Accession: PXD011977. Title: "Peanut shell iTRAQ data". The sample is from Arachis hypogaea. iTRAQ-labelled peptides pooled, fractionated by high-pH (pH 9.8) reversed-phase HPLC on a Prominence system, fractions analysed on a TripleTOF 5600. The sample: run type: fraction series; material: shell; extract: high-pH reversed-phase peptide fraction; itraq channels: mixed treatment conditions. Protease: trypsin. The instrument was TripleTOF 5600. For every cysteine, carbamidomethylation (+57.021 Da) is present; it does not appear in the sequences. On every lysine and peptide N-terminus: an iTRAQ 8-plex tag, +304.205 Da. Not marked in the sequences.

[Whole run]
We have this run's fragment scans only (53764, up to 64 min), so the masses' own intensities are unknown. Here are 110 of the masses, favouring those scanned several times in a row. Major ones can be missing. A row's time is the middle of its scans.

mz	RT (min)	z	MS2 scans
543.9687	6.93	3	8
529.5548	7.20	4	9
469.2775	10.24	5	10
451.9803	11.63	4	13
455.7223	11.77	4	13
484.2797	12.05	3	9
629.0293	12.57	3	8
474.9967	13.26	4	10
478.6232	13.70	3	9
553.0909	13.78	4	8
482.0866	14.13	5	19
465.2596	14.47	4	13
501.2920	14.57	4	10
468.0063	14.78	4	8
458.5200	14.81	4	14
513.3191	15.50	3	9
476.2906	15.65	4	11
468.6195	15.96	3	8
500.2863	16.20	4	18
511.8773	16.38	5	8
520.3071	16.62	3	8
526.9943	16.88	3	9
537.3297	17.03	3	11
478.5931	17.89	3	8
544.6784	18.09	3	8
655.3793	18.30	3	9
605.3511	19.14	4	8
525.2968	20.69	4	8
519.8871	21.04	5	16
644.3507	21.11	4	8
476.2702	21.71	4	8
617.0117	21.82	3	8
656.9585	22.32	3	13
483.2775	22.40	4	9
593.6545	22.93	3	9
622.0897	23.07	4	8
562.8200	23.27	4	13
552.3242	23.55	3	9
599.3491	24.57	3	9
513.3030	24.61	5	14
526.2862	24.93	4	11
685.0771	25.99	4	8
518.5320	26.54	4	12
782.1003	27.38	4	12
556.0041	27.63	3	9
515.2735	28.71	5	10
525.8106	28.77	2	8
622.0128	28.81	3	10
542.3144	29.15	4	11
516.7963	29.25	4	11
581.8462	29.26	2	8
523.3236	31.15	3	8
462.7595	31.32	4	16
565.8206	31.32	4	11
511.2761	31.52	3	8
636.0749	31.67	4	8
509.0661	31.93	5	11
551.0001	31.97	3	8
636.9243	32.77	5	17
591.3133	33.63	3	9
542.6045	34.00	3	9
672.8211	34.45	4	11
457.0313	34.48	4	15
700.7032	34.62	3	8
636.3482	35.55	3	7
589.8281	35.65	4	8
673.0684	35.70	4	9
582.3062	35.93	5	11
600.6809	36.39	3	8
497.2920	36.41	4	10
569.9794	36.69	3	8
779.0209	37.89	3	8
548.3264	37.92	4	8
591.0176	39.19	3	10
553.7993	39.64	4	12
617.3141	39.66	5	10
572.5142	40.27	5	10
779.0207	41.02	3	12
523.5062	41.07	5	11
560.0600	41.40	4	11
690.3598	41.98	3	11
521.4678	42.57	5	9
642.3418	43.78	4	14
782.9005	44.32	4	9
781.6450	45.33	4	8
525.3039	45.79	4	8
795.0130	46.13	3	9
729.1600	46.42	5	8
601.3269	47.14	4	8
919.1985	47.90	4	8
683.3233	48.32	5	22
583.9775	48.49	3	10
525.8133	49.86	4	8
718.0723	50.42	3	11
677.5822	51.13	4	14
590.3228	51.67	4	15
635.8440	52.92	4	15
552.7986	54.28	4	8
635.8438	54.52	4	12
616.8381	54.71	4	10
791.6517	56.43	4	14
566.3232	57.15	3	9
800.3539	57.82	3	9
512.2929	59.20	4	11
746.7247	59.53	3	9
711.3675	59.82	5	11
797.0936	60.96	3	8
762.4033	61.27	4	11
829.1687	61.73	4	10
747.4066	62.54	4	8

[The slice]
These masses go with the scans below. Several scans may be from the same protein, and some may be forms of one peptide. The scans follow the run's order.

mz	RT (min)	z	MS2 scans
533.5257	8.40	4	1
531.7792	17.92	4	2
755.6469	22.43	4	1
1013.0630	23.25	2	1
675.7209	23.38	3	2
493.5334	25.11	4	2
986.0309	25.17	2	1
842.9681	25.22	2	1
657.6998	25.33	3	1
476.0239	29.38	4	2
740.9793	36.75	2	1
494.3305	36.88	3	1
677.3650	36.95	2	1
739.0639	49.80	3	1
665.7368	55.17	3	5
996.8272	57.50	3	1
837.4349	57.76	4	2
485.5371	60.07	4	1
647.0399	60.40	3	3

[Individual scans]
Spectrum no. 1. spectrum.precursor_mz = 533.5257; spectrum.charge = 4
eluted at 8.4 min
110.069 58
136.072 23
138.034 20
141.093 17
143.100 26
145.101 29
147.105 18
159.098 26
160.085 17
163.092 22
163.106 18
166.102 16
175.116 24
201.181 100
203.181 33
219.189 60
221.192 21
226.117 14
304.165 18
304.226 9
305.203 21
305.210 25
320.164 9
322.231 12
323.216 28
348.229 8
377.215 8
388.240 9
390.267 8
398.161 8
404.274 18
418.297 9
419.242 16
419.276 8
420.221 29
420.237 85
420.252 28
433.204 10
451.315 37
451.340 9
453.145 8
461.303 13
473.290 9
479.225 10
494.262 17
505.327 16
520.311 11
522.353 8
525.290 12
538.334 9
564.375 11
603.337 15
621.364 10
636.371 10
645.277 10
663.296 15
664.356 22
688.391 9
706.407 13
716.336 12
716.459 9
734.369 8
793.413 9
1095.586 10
Suggested sequence: DLMEENKETEER
How sure: very high
Alternatives: none
Source protein: Glycosyltransferase (Ahy_B06g084007, A0A444YR31)
Identified fragments: {"175.116": "y1", "304.165": "y2", "420.237": "b1", "433.204": "y3", "505.327": "a2", "636.371": "a3", "645.277": "y5-H2O", "663.296": "y5", "664.356": "b3", "734.369": "y9 2+", "793.413": "b4", "1095.586": "y6"}

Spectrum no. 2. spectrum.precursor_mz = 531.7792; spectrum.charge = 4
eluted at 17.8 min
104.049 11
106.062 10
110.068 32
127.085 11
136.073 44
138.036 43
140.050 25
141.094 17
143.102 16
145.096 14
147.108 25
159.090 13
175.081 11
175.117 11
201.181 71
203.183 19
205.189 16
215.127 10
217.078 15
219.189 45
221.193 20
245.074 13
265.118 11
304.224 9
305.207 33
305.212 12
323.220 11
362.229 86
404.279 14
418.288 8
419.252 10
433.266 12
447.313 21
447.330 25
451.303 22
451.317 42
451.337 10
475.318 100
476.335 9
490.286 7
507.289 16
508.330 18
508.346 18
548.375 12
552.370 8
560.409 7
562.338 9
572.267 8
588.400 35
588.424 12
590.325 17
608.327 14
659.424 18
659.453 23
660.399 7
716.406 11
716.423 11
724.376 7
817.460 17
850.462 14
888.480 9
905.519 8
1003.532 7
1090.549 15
Suggested sequence: no reliable match

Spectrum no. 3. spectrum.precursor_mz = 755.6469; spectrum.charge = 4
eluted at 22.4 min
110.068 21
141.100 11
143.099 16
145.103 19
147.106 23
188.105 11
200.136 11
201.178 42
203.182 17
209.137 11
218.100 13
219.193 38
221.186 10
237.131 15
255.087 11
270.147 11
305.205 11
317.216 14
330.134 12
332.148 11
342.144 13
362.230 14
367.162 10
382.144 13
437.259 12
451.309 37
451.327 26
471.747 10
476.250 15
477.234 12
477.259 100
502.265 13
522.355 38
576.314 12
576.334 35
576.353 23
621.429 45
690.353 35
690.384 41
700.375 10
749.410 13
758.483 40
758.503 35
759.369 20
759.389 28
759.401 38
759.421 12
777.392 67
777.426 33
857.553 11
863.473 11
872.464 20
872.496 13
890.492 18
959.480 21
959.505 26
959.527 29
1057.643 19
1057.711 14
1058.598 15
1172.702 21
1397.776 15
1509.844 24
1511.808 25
Suggested sequence: GDVNSISVGSGTNIQDNSLVHVAK
How sure: high
Alternatives: none
Source protein: Gamma carbonic anhydrase 1 (Ahy_B06g086132, A0A444YWV3)
Identified fragments: {"362.230": "b1", "477.259": "b2", "522.355": "y2", "576.334": "b3", "621.429": "y3", "690.384": "b4", "749.410": "a5", "758.483": "y4", "759.389": "b5-H2O", "777.392": "b5", "777.426": "y20 3+", "857.553": "y5", "863.473": "y13-NH3 2+", "872.464": "b6-H2O", "890.492": "b6", "959.505": "b7-H2O", "1058.598": "b8-H2O", "1397.776": "y10-NH3", "1509.844": "y11-H2O"}

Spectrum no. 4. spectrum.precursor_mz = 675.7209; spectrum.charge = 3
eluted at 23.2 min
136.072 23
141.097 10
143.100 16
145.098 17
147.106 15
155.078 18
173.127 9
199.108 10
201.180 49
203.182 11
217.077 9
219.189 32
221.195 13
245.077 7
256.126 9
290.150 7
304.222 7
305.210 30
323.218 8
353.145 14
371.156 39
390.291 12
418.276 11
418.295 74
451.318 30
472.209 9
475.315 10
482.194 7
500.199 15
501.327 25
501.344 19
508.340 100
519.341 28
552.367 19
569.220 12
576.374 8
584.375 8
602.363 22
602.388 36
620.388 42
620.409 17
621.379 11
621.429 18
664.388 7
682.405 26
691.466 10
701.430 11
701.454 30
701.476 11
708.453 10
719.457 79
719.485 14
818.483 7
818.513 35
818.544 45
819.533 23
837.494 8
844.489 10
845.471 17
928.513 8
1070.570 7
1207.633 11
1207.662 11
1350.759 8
Suggested sequence: ITTVVPGTDESIGK
How sure: very high
Alternatives: none
Source protein: ACT domain-containing protein (Ahy_A03g010705, A0A445DN93)
Identified fragments: {"245.077": "DE internal", "256.126": "PGT internal", "305.210": "cleaved tag", "371.156": "PGTD internal", "418.295": "b1", "451.318": "y1", "500.199": "PGTDE internal", "501.327": "b2-H2O", "508.340": "y2", "519.341": "b2", "602.388": "b3-H2O", "620.388": "b3", "621.429": "y3", "691.466": "a4", "701.454": "b4-H2O", "708.453": "y4", "719.457": "b4", "837.494": "y5", "1207.633": "y9"}

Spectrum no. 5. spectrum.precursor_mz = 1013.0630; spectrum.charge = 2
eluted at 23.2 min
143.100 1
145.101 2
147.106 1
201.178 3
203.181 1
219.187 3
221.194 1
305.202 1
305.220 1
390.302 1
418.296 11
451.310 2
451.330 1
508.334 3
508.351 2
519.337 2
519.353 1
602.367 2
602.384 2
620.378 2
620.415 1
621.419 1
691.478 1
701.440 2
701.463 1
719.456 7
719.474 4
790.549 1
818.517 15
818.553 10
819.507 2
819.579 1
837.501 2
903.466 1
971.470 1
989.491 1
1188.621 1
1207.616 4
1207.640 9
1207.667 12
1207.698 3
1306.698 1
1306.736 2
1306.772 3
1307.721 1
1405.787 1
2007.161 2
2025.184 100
Same neutral mass as scan 4, at another charge and at about the same time. Recurring here: that scan's b2, b3, b4, y1, y2, y3, y5 and y9.
Suggested sequence: ITTVVPGTDESIGK
How sure: very high
Alternatives: none
Source protein: ACT domain-containing protein (Ahy_A03g010705, A0A445DN93)
Identified fragments: {"390.302": "a1", "418.296": "b1", "451.310": "y1", "508.334": "y2", "519.337": "b2", "602.384": "b3-H2O", "620.378": "b3", "621.419": "y3", "701.440": "b4-H2O", "719.456": "b4", "818.517": "b5", "837.501": "y5", "1207.640": "y9", "1306.698": "y10", "1405.787": "y11"}

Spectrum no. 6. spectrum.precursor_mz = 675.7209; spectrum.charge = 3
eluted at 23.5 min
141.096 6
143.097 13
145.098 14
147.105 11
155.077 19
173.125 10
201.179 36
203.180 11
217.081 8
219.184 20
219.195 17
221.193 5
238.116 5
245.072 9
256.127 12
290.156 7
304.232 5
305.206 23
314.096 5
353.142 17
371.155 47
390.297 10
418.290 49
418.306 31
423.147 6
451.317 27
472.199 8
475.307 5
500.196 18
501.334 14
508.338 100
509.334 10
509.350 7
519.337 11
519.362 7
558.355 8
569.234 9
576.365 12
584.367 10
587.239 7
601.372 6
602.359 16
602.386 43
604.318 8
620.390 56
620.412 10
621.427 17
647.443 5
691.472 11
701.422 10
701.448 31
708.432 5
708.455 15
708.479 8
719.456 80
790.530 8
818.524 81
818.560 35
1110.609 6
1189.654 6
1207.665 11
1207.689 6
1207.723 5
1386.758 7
The same precursor as scan 4 and at about the same time. The peaks in common include scan 4's b1, b2, b3, b4, y1, y2, y3 and y4.
Suggested sequence: ITTVVPGTDESIGK
How sure: very high
Alternatives: none
Source protein: ACT domain-containing protein (Ahy_A03g010705, A0A445DN93)
Identified fragments: {"217.081": "TD internal", "238.116": "PGT-H2O internal", "256.127": "PGT internal", "371.155": "PGTD internal", "390.297": "a1", "418.290": "b1", "451.317": "y1", "500.196": "PGTDE internal", "501.334": "b2-H2O", "508.338": "y2", "519.337": "b2", "602.386": "b3-H2O", "604.318": "y9 2+", "620.390": "b3", "621.427": "y3", "701.448": "b4-H2O", "708.455": "y4", "719.456": "b4", "790.530": "a5", "818.524": "b5", "1110.609": "y8", "1189.654": "y9-H2O", "1207.665": "y9", "1386.758": "b11-H2O"}

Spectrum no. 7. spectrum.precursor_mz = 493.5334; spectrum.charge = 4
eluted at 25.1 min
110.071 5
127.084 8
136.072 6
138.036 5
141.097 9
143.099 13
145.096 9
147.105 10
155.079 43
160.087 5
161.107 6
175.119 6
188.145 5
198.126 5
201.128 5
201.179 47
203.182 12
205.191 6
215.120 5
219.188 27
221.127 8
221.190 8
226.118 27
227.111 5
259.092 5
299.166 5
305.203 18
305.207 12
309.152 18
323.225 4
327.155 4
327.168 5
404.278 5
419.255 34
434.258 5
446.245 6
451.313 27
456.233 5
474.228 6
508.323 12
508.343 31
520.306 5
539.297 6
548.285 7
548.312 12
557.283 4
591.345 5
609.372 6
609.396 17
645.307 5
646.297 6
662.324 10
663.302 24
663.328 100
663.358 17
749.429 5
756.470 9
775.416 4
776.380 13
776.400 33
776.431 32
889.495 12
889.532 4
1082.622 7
Suggested sequence: NEDLIPGATFTGK
How sure: very high
Alternatives: none
Source protein: Elongation factor Ts, mitochondrial (EFTS, A0A444YZQ9)
Identified fragments: {"226.118": "PGA internal", "327.168": "PGAT internal", "419.255": "b1", "451.313": "y1", "508.343": "y2", "520.306": "a2", "609.396": "y3", "645.307": "b3-H2O", "646.297": "b3-NH3", "663.328": "b3", "756.470": "y4", "776.400": "b4", "889.495": "b5", "1082.622": "y8"}

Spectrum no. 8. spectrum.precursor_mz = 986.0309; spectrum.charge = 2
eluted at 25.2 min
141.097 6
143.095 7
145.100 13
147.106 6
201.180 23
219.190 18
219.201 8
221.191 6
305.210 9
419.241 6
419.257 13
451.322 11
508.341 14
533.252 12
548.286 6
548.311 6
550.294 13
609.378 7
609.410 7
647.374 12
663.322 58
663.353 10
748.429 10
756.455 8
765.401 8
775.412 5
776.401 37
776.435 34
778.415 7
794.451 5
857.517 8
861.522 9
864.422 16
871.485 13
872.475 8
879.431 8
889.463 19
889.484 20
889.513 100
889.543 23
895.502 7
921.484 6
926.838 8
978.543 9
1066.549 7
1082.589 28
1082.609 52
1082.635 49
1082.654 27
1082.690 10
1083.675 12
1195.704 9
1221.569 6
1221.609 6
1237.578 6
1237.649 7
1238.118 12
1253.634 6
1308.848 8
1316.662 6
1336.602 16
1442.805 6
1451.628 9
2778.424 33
Same neutral mass as scan 7, at another charge and at about the same time. Shared peaks include scan 7's b1, b3, b4, b5, y1, y2, y4 and y8.
Suggested sequence: NEDLIPGATFTGK
How sure: very high
Alternatives: none
Source protein: Elongation factor Ts, mitochondrial (EFTS, A0A444YZQ9)
Identified fragments: {"305.210": "cleaved tag", "419.257": "b1", "451.322": "y1", "508.341": "y2", "609.378": "y3", "663.322": "b3", "756.455": "y4", "776.401": "b4", "857.517": "y5", "871.485": "b5-H2O", "872.475": "b5-NH3", "889.484": "b5", "1082.609": "y8", "1195.704": "y9"}

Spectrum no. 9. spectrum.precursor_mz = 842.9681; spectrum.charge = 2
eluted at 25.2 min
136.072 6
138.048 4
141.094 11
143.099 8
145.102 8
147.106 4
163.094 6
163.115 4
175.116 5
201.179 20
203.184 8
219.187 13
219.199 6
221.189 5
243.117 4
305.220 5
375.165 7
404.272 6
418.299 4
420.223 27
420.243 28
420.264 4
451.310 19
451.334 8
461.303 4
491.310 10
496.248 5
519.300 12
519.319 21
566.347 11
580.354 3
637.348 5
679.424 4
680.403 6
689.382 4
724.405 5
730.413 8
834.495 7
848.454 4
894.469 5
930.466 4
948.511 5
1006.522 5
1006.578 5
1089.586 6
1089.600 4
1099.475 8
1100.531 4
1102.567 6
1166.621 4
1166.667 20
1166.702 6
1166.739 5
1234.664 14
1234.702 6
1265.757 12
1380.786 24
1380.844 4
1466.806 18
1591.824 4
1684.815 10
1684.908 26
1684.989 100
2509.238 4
Suggested sequence: DVPNYLLDK
How sure: very high
Alternatives: none
Source protein: RNA helicase (Ahy_B06g079787, A0A444YG69)
Identified fragments: {"375.165": "PNY internal", "420.243": "b1", "451.310": "y1", "491.310": "a2", "519.300": "b2", "566.347": "y2", "679.424": "y3", "730.413": "b4", "1166.667": "y7", "1234.664": "b8", "1265.757": "y8"}

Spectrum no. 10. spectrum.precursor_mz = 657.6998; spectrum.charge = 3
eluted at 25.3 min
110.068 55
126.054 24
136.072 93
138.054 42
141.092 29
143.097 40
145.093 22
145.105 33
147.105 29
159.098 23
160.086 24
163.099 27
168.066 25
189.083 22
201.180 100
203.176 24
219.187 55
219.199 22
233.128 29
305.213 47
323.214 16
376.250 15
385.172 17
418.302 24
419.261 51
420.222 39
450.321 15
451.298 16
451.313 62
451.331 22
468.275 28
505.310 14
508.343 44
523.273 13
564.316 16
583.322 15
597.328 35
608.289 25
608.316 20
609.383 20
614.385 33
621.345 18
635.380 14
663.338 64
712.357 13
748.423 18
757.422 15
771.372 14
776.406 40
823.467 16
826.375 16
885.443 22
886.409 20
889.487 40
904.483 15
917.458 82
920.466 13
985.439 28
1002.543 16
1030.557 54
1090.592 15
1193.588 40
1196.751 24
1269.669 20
Same neutral mass as scan 7, in a different charge state and at about the same time. Recurring here: scan 7's b1, b3, b4, b5, y1, y2 and y3.
Suggested sequence: NEDLIPGATFTGK
How sure: very high
Alternatives: none
Source protein: Elongation factor Ts, mitochondrial (EFTS, A0A444YZQ9)
Identified fragments: {"305.213": "cleaved tag", "419.261": "b1", "451.313": "y1", "508.343": "y2", "609.383": "y3", "663.338": "b3", "776.406": "b4", "889.487": "b5"}

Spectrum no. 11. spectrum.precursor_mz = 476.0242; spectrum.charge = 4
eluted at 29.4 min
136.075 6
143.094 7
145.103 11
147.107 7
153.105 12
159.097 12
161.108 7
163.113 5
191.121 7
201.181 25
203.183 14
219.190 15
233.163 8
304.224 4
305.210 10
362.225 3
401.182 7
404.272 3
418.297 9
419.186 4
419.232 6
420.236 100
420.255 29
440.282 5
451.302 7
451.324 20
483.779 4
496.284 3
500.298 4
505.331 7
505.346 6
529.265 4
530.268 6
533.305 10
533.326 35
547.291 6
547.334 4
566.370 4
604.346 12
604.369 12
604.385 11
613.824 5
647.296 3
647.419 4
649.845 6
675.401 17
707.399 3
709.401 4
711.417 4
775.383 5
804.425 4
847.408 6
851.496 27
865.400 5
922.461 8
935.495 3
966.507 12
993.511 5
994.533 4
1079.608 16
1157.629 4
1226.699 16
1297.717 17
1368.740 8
Suggested sequence: DIAAFLDERDK
How sure: very high
Alternatives: none
Source protein: Elongation factor Ts, mitochondrial (EFTS, A0A444YZQ9)
Identified fragments: {"401.182": "DER internal", "420.236": "b1", "451.324": "y1", "505.331": "a2", "533.326": "b2", "604.369": "b3", "675.401": "b4", "851.496": "y4", "966.507": "y5", "1079.608": "y6", "1226.699": "y7", "1297.717": "y8", "1368.740": "y9"}

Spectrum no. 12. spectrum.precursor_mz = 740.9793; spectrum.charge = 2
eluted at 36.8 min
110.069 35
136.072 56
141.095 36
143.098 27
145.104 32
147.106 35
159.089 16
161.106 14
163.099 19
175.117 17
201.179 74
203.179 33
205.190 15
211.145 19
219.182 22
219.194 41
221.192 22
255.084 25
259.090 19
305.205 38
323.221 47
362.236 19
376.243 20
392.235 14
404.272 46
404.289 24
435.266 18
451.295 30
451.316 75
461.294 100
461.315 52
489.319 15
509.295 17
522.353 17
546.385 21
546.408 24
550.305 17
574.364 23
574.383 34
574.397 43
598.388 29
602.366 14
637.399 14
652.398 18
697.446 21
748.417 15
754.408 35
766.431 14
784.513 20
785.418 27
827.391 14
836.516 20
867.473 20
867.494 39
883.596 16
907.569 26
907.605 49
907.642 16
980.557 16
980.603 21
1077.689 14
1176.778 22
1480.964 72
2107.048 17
Suggested sequence: VGIPLVFK
How sure: very high
Alternatives: none
Source protein: 3-deoxy-8-phosphooctulonate synthase (Ahy_A04g017877, A0A445DCB5)
Identified fragments: {"404.272": "b1", "451.316": "y1", "461.294": "b2", "546.385": "a3", "574.383": "b3", "598.388": "y2", "697.446": "y3", "784.513": "b5", "883.596": "b6", "907.605": "y5", "1077.689": "y7", "1480.964": "precursor"}

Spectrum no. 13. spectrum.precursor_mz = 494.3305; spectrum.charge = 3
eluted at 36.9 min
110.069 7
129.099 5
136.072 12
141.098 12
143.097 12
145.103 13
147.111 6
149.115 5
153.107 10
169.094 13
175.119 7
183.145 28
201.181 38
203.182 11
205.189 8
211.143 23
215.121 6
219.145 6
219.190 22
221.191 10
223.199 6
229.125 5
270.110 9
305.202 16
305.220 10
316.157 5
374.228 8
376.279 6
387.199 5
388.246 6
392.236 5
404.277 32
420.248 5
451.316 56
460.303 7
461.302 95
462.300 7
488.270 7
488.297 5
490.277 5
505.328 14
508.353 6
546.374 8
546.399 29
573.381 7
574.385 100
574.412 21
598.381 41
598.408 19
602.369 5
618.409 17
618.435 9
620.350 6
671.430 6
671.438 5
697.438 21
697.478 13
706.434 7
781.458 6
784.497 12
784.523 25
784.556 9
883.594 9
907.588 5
Same neutral mass as scan 12, in a different charge state and at about the same time. Shared peaks include that scan's b1, b2, b3, b5, b6, y1, y2 and y5.
Suggested sequence: VGIPLVFK
How sure: very high
Alternatives: none
Source protein: 3-deoxy-8-phosphooctulonate synthase (Ahy_A04g017877, A0A445DCB5)
Identified fragments: {"211.143": "IP internal", "404.277": "b1", "451.316": "y1", "461.302": "b2", "546.399": "a3", "574.385": "b3", "598.381": "y2", "671.438": "b4", "784.523": "b5", "883.594": "b6", "907.588": "y5"}

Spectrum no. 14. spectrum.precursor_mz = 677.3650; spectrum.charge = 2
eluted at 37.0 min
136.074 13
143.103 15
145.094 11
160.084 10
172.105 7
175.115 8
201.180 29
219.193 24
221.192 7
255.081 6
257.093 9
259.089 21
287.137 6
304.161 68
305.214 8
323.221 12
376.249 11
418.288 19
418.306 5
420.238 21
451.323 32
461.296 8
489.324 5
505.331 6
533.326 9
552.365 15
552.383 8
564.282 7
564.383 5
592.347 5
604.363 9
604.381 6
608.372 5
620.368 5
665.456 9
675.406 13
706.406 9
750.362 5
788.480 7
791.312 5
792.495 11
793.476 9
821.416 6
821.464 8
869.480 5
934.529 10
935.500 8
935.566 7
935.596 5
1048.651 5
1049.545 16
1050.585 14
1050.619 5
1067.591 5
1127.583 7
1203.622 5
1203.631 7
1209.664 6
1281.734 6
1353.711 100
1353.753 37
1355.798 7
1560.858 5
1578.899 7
Compared with scan 11, this peptide measures about 547.35 Da lighter. Recurring here: that scan's b1, b2, b3 and b4.
Suggested sequence: DIAAFLDER
How sure: very high
Alternatives: none
Source protein: Elongation factor Ts, mitochondrial (EFTS, A0A444YZQ9)
Identified fragments: {"287.137": "y2-NH3", "304.161": "y2", "305.214": "cleaved tag", "420.238": "b1", "505.331": "a2", "533.326": "b2", "604.363": "b3", "675.406": "b4", "821.416": "y7", "935.566": "b6", "1050.585": "b7"}

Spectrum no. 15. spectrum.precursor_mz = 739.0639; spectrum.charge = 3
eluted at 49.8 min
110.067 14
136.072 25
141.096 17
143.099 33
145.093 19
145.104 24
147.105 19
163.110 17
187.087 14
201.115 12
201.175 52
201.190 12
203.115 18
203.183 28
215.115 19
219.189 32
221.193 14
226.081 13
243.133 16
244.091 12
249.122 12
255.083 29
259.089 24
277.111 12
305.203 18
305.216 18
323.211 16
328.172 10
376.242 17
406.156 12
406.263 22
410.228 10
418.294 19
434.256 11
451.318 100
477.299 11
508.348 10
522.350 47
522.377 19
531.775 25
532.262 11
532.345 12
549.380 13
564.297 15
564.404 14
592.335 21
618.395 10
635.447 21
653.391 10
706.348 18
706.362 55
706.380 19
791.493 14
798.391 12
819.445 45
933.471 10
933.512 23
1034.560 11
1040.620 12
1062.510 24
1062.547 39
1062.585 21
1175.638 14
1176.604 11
Suggested sequence: TADNINELFEEIAK
How sure: very high
Alternatives: none
Source protein: Ras-related protein (Ahy_B09g098891, A0A444XSG7)
Identified fragments: {"305.216": "cleaved tag", "406.263": "b1", "451.318": "y1", "477.299": "b2", "522.350": "y2", "592.335": "b3", "635.447": "y3", "706.362": "b4", "819.445": "b5", "933.512": "b6", "1062.547": "b7", "1175.638": "b8"}

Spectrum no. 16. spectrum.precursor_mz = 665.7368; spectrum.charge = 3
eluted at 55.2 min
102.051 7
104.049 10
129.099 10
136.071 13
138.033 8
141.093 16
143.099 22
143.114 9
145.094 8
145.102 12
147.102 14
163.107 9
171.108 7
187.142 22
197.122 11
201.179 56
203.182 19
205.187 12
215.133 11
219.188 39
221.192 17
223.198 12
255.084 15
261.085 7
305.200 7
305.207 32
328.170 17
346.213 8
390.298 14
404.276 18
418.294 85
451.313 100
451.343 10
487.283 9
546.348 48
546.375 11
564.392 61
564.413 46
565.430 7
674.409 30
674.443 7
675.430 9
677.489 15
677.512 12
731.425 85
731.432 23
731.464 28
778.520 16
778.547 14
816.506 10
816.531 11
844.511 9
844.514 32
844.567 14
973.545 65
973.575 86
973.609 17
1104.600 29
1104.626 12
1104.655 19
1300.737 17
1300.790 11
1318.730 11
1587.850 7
Suggested sequence: LQQGIEMLTILK
How sure: very high
Alternatives: none
Source protein: YTH domain-containing family protein (Ahy_A04g021665, A0A445DL82)
Identified fragments: {"104.049": "imm. M", "390.298": "a1", "418.294": "b1", "451.313": "y1", "546.348": "b2", "564.392": "y2", "674.409": "b3", "677.489": "y3", "731.432": "b4", "778.547": "y4", "844.514": "b5", "973.575": "b6", "1104.600": "b7", "1300.737": "b9-H2O", "1318.730": "b9"}

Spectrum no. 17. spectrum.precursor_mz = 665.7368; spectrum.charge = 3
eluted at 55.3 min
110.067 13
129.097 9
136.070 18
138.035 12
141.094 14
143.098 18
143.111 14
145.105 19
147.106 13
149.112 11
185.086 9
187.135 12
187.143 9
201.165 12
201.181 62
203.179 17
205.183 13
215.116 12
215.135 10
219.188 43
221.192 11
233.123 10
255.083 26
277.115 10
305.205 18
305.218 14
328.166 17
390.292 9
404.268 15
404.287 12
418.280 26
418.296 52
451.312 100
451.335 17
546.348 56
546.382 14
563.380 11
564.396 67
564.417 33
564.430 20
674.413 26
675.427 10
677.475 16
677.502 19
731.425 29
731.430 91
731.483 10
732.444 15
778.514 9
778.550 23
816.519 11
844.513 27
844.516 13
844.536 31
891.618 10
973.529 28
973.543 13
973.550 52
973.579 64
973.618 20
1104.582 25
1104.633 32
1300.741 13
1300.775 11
Same precursor as scan 16 and at about the same time. The peaks in common include scan 16's b2, b3, b4, b5, b7, y1, y2 and y3.
Suggested sequence: LQQGIEMLTILK
How sure: very high
Alternatives: none
Source protein: YTH domain-containing family protein (Ahy_A04g021665, A0A445DL82)
Identified fragments: {"390.292": "a1", "418.296": "b1", "451.312": "y1", "546.348": "b2", "546.382": "y2-H2O", "564.396": "y2", "674.413": "b3", "677.475": "y3", "731.430": "b4", "778.514": "y4", "816.519": "a5", "844.516": "b5", "891.618": "y5", "973.550": "b6", "1104.582": "b7", "1300.741": "b9-H2O"}

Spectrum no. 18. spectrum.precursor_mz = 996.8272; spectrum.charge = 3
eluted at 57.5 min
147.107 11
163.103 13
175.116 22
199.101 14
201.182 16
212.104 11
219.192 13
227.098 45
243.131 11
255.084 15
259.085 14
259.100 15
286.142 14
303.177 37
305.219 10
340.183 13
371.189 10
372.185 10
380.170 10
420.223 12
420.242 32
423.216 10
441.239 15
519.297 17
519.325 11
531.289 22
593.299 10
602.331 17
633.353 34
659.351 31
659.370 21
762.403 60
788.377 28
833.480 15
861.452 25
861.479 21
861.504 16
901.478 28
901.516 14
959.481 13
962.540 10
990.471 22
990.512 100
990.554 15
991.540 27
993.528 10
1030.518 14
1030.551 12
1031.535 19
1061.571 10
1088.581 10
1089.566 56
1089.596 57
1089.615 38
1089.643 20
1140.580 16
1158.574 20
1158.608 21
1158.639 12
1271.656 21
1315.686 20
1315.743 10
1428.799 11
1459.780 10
Suggested sequence: DVNEVEVPEITSTLQELEGAVEQR
How sure: very high
Alternatives: none
Source protein: Elongation factor Ts, mitochondrial (EFTS, A0A444YZQ9)
Identified fragments: {"175.116": "y1", "303.177": "y2", "420.242": "b1", "531.289": "y4", "602.331": "y5", "633.353": "b3", "659.351": "y6", "762.403": "b4", "788.377": "y7", "861.452": "b5", "901.478": "y8", "990.512": "b6", "1030.518": "y9", "1089.566": "b7", "1140.580": "y10-H2O", "1158.574": "y10", "1271.656": "y11", "1315.686": "b9"}

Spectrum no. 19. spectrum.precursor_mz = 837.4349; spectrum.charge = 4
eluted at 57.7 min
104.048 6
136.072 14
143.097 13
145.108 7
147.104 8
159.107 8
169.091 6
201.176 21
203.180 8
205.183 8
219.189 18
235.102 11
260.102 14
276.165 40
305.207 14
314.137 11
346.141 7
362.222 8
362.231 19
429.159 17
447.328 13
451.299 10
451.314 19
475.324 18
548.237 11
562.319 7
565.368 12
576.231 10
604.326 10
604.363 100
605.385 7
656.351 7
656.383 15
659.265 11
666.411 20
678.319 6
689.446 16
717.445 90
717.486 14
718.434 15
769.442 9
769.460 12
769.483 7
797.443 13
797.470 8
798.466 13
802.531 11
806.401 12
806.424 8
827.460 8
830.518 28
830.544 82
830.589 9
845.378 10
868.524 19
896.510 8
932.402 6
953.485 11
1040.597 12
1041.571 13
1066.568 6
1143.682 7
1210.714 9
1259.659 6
Suggested sequence: GLELIPSENFTSVSVMQAVGSVMTNK
How sure: high
Alternatives: none
Source protein: a variant or close relative of Serine hydroxymethyltransferase (Ahy_Scaffold1g107467, A0A444WW04)
Identified fragments: {"362.231": "b1", "447.328": "a2", "451.314": "y1", "475.324": "b2", "565.368": "y2", "604.363": "b3", "666.411": "y3", "689.446": "a4", "717.445": "b4", "797.443": "y4", "802.531": "a5", "830.518": "b5", "896.510": "y5"}

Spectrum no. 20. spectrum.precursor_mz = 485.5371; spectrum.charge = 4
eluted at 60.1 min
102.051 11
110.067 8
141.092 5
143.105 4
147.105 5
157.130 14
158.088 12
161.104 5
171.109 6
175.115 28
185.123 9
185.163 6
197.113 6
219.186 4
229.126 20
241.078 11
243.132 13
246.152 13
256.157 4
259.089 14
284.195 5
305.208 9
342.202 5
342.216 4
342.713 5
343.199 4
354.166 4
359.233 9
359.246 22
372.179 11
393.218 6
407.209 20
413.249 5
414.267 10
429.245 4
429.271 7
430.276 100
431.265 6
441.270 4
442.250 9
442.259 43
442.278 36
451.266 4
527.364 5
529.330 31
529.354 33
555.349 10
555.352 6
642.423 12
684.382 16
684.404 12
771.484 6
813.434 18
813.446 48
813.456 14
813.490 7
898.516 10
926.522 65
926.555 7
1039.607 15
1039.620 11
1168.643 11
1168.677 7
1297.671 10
Suggested sequence: HLEELLEELVAIAR
How sure: very high
Alternatives: none
Source protein: 3-deoxy-8-phosphooctulonate synthase (Ahy_A04g017877, A0A445DCB5)
Identified fragments: {"229.126": "y2-NH3", "243.132": "LE internal", "246.152": "y2", "284.195": "LVA internal", "342.202": "ELV internal", "342.216": "y3-NH3", "354.166": "LEE-H2O internal", "359.246": "y3", "372.179": "LEE internal", "413.249": "y4-NH3", "430.276": "y4", "442.250": "y8-NH3 2+", "442.278": "b1", "527.364": "a2", "529.354": "y5", "555.352": "b2", "642.423": "y6", "684.382": "y12-NH3 2+", "684.404": "b3", "771.484": "y7", "813.446": "b4", "926.522": "b5", "1039.607": "b6", "1168.643": "b7", "1297.671": "b8"}

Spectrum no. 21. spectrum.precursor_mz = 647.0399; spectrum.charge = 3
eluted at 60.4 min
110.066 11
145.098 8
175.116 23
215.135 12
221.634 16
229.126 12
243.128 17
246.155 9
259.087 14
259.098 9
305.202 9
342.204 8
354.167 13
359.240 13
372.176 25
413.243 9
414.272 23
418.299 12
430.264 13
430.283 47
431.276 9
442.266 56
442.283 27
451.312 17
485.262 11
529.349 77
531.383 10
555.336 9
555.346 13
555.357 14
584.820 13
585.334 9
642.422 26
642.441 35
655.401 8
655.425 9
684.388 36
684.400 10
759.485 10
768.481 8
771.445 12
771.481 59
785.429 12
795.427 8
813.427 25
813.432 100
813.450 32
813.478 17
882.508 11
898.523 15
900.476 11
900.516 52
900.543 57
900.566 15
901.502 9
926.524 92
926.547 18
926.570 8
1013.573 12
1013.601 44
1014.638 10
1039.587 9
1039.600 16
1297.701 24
The same neutral mass as scan 20, in a different charge state and at about the same time. The peaks in common include that scan's b5, b6, y2, y3, y4, y5, y6 and y7.
Suggested sequence: HLEELLEELVAIAR
How sure: very high
Alternatives: none
Source protein: 3-deoxy-8-phosphooctulonate synthase (Ahy_A04g017877, A0A445DCB5)
Identified fragments: {"175.116": "y1", "229.126": "y2-NH3", "246.155": "y2", "342.204": "ELV internal", "354.167": "LEE-H2O internal", "359.240": "y3", "372.176": "LEE internal", "413.243": "y4-NH3", "414.272": "a1", "430.283": "y4", "442.266": "b1", "485.262": "LEEL internal", "529.349": "y5", "555.336": "y10-NH3 2+", "555.357": "b2", "584.820": "b7 2+", "642.422": "y6", "684.388": "y12-NH3 2+", "684.400": "b3", "771.481": "y7", "795.427": "b4-H2O", "813.450": "b4", "882.508": "y8-H2O", "900.516": "y8", "926.524": "b5", "1013.601": "y9", "1039.600": "b6", "1297.701": "b8"}

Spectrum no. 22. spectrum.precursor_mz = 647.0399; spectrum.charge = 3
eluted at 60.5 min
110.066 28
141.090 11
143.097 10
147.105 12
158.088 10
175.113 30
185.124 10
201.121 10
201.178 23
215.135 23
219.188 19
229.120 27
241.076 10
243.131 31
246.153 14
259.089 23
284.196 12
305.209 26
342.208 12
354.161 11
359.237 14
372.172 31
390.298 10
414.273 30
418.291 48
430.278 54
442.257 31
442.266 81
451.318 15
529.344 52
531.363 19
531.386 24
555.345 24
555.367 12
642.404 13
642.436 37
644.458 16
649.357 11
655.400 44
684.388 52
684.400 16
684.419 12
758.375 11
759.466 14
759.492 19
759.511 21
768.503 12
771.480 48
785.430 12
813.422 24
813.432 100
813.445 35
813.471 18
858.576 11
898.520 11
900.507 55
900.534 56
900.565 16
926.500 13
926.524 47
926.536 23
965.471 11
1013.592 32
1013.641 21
Same precursor as scan 21 and at about the same time. The peaks in common include that scan's y2, y3, y4, y5, y6, y7, y8 and y9.
Suggested sequence: HLEELLEELVAIAR
How sure: very high
Alternatives: none
Source protein: 3-deoxy-8-phosphooctulonate synthase (Ahy_A04g017877, A0A445DCB5)
Identified fragments: {"246.153": "y2", "284.196": "LVA internal", "305.209": "cleaved tag", "342.208": "y3-NH3", "359.237": "y3", "414.273": "a1", "430.278": "y4", "442.266": "b1", "529.344": "y5", "555.345": "b2", "642.436": "y6", "649.357": "b8 2+", "684.388": "y12-NH3 2+", "684.400": "b3", "771.480": "y7", "813.445": "b4", "900.507": "y8", "926.524": "b5", "1013.592": "y9"}

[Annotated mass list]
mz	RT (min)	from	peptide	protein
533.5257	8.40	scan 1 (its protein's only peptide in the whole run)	DLMEENKETEER	Glycosyltransferase (A0A444YR31) (rests on one peptide)
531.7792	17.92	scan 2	unlabelled	-
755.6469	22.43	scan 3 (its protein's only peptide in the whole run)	GDVNSISVGSGTNIQDNSLVHVAK	Gamma carbonic anhydrase 1 (A0A444YWV3) (rests on one peptide)
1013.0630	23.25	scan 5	ITTVVPGTDESIGK	ACT domain-containing protein (A0A445DN93)
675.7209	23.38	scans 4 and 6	ITTVVPGTDESIGK	ACT domain-containing protein (A0A445DN93)
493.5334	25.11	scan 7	NEDLIPGATFTGK	EFTS
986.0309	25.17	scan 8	NEDLIPGATFTGK	EFTS
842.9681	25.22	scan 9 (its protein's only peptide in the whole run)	DVPNYLLDK	RNA helicase (A0A444YG69) (rests on one peptide)
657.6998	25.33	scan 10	NEDLIPGATFTGK	EFTS
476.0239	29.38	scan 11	DIAAFLDERDK	EFTS
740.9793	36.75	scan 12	VGIPLVFK	3-deoxy-8-phosphooctulonate synthase (A0A445DCB5)
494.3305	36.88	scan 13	VGIPLVFK	3-deoxy-8-phosphooctulonate synthase (A0A445DCB5)
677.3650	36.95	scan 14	DIAAFLDER	EFTS
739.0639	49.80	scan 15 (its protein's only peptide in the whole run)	TADNINELFEEIAK	Ras-related protein (A0A444XSG7) (rests on one peptide)
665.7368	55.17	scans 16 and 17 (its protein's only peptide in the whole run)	LQQGIEMLTILK	YTH domain-containing family protein (A0A445DL82) (rests on one peptide)
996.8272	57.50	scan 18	DVNEVEVPEITSTLQELEGAVEQR	EFTS
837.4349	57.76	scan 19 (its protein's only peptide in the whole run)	GLELIPSENFTSVSVMQAVGSVMTNK	a variant or close relative of Serine hydroxymethyltransferase (A0A444WW04) (rests on one peptide)
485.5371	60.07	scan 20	HLEELLEELVAIAR	3-deoxy-8-phosphooctulonate synthase (A0A445DCB5)
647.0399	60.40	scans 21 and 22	HLEELLEELVAIAR	3-deoxy-8-phosphooctulonate synthase (A0A445DCB5)

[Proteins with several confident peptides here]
- Scans 7, 8, 10, 11, 14 and 18: 4 peptides of Elongation factor Ts, mitochondrial (EFTS, A0A444YZQ9). These scans cover residues 139-151, 361-371 and 435-458 of its 1201 residues.
- Scans 12, 13, 20, 21 and 22: 2 peptides of 3-deoxy-8-phosphooctulonate synthase (Ahy_A04g017877, A0A445DCB5). These scans cover residues 46-53 and 260-273 of its 290 residues.